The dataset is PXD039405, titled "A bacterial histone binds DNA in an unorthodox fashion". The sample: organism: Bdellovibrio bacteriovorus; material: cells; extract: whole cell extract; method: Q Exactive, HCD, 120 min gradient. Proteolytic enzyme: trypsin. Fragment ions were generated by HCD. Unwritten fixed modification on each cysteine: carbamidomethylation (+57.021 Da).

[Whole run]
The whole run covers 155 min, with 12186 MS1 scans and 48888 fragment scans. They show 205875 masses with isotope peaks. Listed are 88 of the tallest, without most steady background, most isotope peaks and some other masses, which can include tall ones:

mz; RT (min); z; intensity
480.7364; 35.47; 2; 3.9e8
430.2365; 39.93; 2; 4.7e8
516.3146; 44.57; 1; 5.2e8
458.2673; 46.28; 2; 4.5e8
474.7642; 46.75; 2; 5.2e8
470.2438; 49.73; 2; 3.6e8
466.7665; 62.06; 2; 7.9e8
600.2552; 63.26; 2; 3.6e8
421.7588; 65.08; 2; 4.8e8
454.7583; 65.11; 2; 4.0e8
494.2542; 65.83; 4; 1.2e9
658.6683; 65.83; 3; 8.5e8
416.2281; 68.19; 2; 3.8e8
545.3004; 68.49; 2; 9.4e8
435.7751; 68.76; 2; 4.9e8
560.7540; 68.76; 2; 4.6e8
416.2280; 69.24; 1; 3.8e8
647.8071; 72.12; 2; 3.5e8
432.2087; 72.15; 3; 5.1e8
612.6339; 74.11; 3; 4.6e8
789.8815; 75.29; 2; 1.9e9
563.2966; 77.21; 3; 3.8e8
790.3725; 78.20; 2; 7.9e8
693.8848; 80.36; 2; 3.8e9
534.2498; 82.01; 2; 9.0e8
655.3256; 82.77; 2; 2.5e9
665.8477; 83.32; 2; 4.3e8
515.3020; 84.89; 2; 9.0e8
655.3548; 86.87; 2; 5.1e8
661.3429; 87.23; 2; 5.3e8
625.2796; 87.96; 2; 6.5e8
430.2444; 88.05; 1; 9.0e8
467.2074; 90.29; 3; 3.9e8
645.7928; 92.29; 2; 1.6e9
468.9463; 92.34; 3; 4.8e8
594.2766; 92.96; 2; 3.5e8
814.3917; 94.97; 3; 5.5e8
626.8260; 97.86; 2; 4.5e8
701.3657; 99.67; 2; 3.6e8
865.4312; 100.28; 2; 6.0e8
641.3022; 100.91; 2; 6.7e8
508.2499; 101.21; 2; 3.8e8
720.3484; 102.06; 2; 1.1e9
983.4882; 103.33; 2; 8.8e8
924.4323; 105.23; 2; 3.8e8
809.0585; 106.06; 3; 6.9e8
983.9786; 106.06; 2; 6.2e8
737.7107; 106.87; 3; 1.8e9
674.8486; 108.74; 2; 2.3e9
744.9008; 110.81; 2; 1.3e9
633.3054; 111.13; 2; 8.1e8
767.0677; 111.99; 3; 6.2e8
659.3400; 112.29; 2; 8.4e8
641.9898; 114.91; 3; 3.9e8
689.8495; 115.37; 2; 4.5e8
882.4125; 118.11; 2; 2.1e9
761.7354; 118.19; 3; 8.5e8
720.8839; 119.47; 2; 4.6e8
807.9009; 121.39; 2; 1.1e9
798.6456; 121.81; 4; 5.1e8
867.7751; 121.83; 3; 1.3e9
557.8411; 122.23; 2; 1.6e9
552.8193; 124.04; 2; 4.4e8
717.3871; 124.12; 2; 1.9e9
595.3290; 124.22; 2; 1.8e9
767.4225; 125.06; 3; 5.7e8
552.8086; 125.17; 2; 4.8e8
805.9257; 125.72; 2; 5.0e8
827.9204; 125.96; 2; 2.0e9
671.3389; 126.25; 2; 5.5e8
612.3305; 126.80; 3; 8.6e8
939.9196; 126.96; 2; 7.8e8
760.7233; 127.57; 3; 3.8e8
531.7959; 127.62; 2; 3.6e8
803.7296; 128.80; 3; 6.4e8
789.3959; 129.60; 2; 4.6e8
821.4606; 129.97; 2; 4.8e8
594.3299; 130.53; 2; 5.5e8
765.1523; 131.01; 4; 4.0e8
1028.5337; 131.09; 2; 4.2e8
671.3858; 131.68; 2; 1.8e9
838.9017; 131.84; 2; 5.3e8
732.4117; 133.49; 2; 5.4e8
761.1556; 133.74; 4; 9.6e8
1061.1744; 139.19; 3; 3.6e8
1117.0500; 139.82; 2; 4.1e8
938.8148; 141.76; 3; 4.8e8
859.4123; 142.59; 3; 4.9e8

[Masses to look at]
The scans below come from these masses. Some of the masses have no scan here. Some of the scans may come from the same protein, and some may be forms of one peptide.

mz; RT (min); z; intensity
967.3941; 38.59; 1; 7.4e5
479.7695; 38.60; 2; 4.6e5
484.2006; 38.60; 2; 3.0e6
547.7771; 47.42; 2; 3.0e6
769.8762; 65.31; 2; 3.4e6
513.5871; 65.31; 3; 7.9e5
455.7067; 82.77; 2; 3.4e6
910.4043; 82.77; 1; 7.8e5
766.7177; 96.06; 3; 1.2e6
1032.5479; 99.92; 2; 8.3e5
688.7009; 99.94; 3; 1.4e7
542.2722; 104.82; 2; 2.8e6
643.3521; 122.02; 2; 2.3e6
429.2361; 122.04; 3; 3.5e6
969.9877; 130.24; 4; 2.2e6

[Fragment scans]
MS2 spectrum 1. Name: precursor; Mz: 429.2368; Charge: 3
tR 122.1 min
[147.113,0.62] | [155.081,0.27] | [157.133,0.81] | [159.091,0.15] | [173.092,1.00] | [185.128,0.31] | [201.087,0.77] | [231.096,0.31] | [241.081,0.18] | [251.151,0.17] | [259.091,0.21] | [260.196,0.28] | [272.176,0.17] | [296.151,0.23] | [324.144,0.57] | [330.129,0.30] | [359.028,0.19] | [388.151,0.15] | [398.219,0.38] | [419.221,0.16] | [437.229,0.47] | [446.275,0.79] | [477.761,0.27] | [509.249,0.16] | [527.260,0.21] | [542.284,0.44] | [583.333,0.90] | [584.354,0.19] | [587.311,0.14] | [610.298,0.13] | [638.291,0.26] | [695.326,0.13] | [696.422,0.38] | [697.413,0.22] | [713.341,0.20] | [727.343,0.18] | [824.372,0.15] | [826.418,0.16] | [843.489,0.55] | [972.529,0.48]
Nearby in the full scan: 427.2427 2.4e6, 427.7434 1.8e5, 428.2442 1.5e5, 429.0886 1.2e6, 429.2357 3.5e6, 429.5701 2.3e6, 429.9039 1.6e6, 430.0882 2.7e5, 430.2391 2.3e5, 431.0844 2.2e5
Best match: LAEEFLHWLK
Confidence: 0.99
Alternatives: none found
Fragment ions:
  147.113 y1
  260.196 y2
  446.275 y3
  583.333 y4
  696.422 y5
  843.489 y6
  972.529 y7
  185.128 b2
  477.761 y7-H2O++
  542.284 y8-H2O++
  157.133 a2
  173.092 internal AE-CO
  201.087 internal AE
  231.096 internal EE-CO
  241.081 internal EE-H2O
  251.151 internal LH
  259.091 internal EE
  296.151 internal HW-CO
  324.144 internal HW
  330.129 internal AEE
  398.219 internal FLH
  437.229 internal LHW
  527.260 internal EFLH
  159.091 imm. W

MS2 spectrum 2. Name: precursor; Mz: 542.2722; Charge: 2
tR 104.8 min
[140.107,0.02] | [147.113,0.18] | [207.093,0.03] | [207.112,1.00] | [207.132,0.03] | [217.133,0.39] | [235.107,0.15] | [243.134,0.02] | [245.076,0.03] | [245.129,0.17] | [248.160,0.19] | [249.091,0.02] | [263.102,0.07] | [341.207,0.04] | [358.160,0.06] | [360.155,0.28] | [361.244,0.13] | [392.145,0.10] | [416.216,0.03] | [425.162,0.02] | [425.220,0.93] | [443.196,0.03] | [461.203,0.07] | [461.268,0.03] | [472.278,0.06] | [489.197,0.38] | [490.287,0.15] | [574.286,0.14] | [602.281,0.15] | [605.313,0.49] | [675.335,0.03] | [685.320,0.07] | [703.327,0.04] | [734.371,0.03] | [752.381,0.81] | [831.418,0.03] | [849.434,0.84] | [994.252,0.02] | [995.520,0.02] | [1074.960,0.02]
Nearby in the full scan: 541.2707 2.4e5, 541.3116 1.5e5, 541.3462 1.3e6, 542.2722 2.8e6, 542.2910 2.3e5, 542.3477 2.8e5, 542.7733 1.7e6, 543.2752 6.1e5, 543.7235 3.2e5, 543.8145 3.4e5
Best match: AYPFDELTK
Confidence: 0.99
Alternatives: none found
Fragment ions:
  147.113 y1
  248.160 y2
  361.244 y3
  490.287 y4
  605.313 y5
  752.381 y6
  849.434 y7
  425.220 y7++
  235.107 b2
  472.278 y4-H2O
  734.371 y6-H2O
  831.418 y7-H2O
  416.216 y7-H2O++
  207.112 a2
  217.133 internal PF-CO
  243.134 internal EL
  245.076 internal DE
  245.129 internal PF
  263.102 internal FD
  358.160 internal DEL
  360.155 internal PFD
  392.145 internal FDE
  489.197 internal PFDE
  602.281 internal PFDEL
  703.327 internal PFDELT

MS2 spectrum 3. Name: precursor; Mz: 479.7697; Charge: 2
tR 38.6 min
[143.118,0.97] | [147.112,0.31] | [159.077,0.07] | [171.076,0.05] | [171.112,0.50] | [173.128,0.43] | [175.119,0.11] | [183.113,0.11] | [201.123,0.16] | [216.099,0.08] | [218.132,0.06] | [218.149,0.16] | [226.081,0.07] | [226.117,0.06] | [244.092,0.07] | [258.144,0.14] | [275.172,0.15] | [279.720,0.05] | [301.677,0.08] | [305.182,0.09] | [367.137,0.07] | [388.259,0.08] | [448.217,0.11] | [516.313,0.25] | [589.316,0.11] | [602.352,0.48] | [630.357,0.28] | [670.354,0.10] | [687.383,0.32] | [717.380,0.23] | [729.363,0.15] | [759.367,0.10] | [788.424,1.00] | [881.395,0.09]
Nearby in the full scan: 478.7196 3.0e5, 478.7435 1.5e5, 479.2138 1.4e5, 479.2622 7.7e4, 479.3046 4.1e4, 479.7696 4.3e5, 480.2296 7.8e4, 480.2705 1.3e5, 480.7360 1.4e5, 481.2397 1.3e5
Best match: unknown

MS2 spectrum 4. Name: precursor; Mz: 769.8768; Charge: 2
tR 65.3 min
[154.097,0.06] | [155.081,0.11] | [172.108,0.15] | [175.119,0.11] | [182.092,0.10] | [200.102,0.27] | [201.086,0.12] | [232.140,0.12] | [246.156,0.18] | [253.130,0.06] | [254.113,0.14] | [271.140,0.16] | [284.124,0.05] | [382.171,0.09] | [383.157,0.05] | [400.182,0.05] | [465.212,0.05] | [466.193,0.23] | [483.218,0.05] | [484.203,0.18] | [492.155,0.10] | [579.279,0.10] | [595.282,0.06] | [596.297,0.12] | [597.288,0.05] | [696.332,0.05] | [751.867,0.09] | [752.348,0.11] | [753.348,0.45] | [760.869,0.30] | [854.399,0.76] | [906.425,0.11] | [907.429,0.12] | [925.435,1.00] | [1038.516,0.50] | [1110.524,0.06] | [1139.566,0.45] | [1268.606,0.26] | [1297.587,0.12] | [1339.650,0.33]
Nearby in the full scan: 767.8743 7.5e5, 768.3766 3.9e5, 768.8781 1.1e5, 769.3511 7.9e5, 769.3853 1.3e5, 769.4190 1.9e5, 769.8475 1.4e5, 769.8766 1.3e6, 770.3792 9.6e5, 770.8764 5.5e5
Best match: QAAETLATGTGYEAR
Confidence: 0.99
Alternatives: none found
Fragment ions:
  175.119 y1
  246.156 y2
  595.282 y5
  696.332 y6
  753.348 y7
  854.399 y8
  925.435 y9
  1038.516 y10
  1139.566 y11
  1268.606 y12
  1339.650 y13
  200.102 b2
  271.140 b3
  400.182 b4
  907.429 y9-H2O
  182.092 b2-H2O
  253.130 b3-H2O
  254.113 b3-NH3
  382.171 b4-H2O
  383.157 b4-NH3
  483.218 b5-H2O
  484.203 b5-NH3
  596.297 b6-H2O
  597.288 b6-NH3
  172.108 a2
  760.869 precursor-H2O++
  201.086 internal AE

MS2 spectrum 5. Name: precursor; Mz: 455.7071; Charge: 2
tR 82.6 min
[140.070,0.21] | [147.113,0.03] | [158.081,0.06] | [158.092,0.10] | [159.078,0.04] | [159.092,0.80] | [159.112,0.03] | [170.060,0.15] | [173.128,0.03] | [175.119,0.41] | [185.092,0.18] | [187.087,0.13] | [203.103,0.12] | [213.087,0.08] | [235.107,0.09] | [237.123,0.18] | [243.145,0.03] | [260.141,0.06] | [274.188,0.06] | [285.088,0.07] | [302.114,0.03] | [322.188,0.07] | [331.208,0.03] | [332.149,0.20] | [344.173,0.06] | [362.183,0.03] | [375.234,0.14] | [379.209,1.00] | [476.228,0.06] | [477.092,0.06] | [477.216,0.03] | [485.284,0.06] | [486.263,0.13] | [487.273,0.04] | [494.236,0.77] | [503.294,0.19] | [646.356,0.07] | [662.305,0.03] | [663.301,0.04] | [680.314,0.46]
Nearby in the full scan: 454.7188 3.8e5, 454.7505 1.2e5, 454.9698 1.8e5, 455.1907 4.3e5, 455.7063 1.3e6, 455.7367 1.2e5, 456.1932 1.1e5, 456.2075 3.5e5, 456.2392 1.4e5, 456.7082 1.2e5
Best match: ETWDGFR
Confidence: 0.99
Alternatives: none found
Fragment ions:
  175.119 y1
  322.188 y2
  379.209 y3
  494.236 y4
  680.314 y5
  158.092 y1-NH3
  362.183 y3-NH3
  476.228 y4-H2O
  662.305 y5-H2O
  332.149 y5-NH3++
  213.087 b2-H2O
  203.103 a2
  302.114 internal WD
  159.092 imm. W

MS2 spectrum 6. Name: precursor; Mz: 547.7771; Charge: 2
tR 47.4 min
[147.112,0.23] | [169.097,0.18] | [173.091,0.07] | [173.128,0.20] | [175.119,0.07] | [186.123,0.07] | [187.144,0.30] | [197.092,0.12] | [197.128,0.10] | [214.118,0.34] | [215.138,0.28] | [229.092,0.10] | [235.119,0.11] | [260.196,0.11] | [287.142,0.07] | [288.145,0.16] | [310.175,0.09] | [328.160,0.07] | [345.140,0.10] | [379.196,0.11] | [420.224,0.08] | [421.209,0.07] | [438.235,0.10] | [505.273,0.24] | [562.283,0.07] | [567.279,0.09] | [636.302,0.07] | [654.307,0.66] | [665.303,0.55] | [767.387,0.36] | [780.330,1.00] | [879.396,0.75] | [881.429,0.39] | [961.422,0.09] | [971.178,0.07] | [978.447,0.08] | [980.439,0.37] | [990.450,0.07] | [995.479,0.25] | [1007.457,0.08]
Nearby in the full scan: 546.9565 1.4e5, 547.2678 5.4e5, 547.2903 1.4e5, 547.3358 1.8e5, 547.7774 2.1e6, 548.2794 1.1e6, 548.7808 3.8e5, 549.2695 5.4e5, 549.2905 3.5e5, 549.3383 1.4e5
Best match: VNNLSEQYK
Confidence: 0.99
Alternatives: none found
Fragment ions:
  147.112 y1
  310.175 y2
  438.235 y3
  567.279 y4
  654.307 y5
  767.387 y6
  881.429 y7
  995.479 y8
  214.118 b2
  328.160 b3
  420.224 y3-H2O
  421.209 y3-NH3
  636.302 y5-H2O
  978.447 y8-NH3
  197.092 b2-NH3
  186.123 a2
  345.140 internal SEQ

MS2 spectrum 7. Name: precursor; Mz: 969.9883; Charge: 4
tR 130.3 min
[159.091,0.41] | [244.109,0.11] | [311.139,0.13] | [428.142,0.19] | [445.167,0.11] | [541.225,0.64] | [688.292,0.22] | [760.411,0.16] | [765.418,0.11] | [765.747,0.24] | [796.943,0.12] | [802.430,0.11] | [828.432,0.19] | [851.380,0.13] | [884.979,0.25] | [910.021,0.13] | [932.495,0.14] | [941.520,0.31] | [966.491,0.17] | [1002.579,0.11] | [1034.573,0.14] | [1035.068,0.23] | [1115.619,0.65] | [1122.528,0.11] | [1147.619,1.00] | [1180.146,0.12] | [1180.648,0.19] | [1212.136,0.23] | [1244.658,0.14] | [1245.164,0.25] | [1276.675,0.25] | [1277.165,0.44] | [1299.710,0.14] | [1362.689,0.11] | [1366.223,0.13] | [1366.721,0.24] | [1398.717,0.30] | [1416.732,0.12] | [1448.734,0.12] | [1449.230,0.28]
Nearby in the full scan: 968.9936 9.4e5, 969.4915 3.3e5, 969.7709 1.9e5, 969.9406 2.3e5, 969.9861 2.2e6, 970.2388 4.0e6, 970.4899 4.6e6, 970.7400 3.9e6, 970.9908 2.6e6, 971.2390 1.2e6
Best match: QDSNLFYLTGWEEPESVLIHRPGLTPETVM[Oxidation]FVR
Confidence: 0.90
Alternatives: none found
Fragment ions:
  1362.689 y12
  828.432 y14++
  884.979 y15++
  941.520 y16++
  1034.573 y18++
  1147.619 y20++
  765.418 y20+++
  1212.136 y21++
  1276.675 y22++
  1448.734 y25++
  445.167 b4
  1115.619 y20-CH4SO++
  1180.146 y21-CH4SO++
  1244.658 y22-CH4SO++
  1416.732 y25-CH4SO++
  428.142 b4-NH3
  541.225 b5-NH3
  688.292 b6-NH3
  1122.528 b10-NH3
  244.109 internal GW
  311.139 internal FY
  159.091 imm. W
  765.747 y20+++ iso1
  1035.068 y18++ iso1
  1180.648 y21-CH4SO++ iso1
  1245.164 y22-CH4SO++ iso1
  1449.230 y25++ iso1

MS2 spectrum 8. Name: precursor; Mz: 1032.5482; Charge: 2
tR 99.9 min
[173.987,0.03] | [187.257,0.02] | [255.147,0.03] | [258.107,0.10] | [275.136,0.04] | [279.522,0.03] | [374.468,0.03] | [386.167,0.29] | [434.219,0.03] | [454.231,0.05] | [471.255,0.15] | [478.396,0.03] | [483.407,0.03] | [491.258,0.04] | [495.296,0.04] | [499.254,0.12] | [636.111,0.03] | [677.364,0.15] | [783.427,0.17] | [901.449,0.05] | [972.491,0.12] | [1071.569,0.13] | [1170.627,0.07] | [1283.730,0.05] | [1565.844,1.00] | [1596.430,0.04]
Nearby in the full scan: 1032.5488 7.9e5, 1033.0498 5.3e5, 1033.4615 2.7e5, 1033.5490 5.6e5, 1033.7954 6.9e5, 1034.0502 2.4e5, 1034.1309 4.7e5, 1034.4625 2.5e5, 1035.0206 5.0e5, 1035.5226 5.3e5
Best match: AGEQIPGGALVVASHPEYIR
Confidence: 0.90
Alternatives: none found
Fragment ions:
  677.364 y5
  901.449 y7
  972.491 y8
  1071.569 y9
  1170.627 y10
  1565.844 y15
  783.427 y15++
  258.107 b3
  386.167 b4
  499.254 b5
  471.255 a5
  495.296 internal PGGALV

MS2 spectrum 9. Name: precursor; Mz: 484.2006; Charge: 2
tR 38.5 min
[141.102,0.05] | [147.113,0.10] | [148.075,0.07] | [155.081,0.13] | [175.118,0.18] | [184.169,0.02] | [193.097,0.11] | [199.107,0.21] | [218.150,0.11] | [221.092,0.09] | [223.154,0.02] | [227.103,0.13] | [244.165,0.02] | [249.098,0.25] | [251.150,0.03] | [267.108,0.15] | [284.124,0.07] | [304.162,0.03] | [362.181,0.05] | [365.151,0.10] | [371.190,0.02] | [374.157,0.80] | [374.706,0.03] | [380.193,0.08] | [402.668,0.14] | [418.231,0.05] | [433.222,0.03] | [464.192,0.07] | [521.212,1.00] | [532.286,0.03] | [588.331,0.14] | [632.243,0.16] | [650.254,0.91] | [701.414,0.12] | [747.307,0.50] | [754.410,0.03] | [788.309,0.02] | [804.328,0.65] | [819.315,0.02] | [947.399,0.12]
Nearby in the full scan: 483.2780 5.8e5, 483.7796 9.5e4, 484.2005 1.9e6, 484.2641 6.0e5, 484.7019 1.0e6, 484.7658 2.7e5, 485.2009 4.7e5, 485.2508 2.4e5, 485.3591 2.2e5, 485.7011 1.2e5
Best match: YGPEGCER
Confidence: 0.99
Alternatives: none found
Fragment ions:
  175.118 y1
  304.162 y2
  464.192 y3
  521.212 y4
  650.254 y5
  747.307 y6
  374.157 y6++
  804.328 y7
  402.668 y7++
  221.092 b2
  632.243 y5-H2O
  365.151 y6-H2O++
  193.097 a2
  155.081 internal GP
  199.107 internal PE-CO
  227.103 internal PE
  284.124 internal GPE

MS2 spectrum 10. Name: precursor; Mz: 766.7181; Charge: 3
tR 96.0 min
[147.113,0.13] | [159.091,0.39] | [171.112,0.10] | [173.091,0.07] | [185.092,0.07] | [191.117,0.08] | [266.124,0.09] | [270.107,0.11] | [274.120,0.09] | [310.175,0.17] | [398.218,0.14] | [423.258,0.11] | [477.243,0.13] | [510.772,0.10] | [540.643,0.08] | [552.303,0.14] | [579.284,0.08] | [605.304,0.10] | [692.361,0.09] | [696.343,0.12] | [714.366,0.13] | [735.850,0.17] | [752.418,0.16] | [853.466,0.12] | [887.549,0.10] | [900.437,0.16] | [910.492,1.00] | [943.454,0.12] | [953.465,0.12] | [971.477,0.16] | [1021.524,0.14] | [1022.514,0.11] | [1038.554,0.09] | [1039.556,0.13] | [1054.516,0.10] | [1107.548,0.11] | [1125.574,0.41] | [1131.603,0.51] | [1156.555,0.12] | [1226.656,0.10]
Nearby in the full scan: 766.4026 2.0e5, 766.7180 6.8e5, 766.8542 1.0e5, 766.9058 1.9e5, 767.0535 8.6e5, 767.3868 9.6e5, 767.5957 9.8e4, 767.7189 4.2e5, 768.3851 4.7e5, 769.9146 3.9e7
Best match: IFHQTSWATTSQGTSIELYK
Confidence: 0.99
Alternatives: none found
Fragment ions:
  147.113 y1
  310.175 y2
  423.258 y3
  552.303 y4
  752.418 y6
  853.466 y7
  910.492 y8
  1038.554 y9
  1125.574 y10
  398.218 b3
  714.366 b6
  900.437 b7
  971.477 b8
  1021.524 y9-NH3
  510.772 y9-H2O++
  605.304 y11-NH3++
  696.343 b6-H2O
  953.465 b8-H2O
  477.243 b8-H2O++
  1054.516 b9-H2O
  1156.555 b10-NH3
  173.091 internal AT
  266.124 internal HQ
  274.120 internal SW
  159.091 imm. W

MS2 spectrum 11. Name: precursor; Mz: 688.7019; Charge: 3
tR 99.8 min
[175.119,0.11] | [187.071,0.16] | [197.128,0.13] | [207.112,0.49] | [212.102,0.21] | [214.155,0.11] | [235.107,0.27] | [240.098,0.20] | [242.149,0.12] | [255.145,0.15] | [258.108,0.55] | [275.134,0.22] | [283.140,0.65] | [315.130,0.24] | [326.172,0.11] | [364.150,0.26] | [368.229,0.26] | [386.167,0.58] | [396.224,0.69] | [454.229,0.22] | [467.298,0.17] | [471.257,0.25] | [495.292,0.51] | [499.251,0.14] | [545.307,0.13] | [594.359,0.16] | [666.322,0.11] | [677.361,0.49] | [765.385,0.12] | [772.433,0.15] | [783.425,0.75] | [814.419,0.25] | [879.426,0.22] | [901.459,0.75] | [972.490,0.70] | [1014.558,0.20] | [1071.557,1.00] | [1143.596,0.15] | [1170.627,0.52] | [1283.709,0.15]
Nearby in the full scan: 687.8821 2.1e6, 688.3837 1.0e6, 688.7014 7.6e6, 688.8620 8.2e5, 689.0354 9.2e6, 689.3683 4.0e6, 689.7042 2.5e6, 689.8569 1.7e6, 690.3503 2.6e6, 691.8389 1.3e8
The same neutral mass as scan 8, at another charge and at about the same time. Shared peaks include that scan's b4, b5, y5, y7, y8, y9, y10 and y15++.
Best match: AGEQIPGGALVVASHPEYIR
Confidence: 0.99
Alternatives: none found
Fragment ions:
  175.119 y1
  677.361 y5
  814.419 y6
  901.459 y7
  972.490 y8
  1071.557 y9
  1170.627 y10
  1283.709 y11
  783.425 y15++
  258.108 b3
  386.167 b4
  499.251 b5
  240.098 b3-H2O
  471.257 a5
  187.071 internal GE
  212.102 internal PGG
  214.155 internal QI-CO
  242.149 internal QI
  283.140 internal PGGA
  315.130 internal GEQ
  396.224 internal QIPG
  495.292 internal PGGALV

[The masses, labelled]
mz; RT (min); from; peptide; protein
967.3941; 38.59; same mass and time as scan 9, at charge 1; YGPEGCER; pepP
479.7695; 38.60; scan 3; unassigned; -
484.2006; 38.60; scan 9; YGPEGCER; pepP
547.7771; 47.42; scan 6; VNNLSEQYK; sohB
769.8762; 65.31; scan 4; QAAETLATGTGYEAR; ycjI
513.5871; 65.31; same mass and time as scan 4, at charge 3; QAAETLATGTGYEAR; ycjI
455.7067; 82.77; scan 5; ETWDGFR; pepP
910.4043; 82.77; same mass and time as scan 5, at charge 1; ETWDGFR; pepP
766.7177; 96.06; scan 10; IFHQTSWATTSQGTSIELYK; ycjI
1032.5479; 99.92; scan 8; AGEQIPGGALVVASHPEYIR; pepP
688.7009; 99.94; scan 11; AGEQIPGGALVVASHPEYIR; pepP
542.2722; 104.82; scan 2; AYPFDELTK; pepP
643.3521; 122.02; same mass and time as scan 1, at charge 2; LAEEFLHWLK; ycjI
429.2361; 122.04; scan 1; LAEEFLHWLK; ycjI
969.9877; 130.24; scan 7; QDSNLFYLTGWEEPESVLIHRPGLTPETVM[Oxidation]FVR; pepP

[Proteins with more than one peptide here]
- Scans 1, 4 and 10: 3 peptides of Putative carboxypeptidase (ycjI, Q6MHV8). These scans cover residues 5-24, 53-62 and 163-177 of its 231 residues.
- Scans 2, 5, 7, 8, 9 and 11: 5 peptides of Xaa-Pro aminopeptidase (pepP, Q6MR92). These scans cover residues 19-38, 48-80, 87-101 and 108-116 of its 440 residues.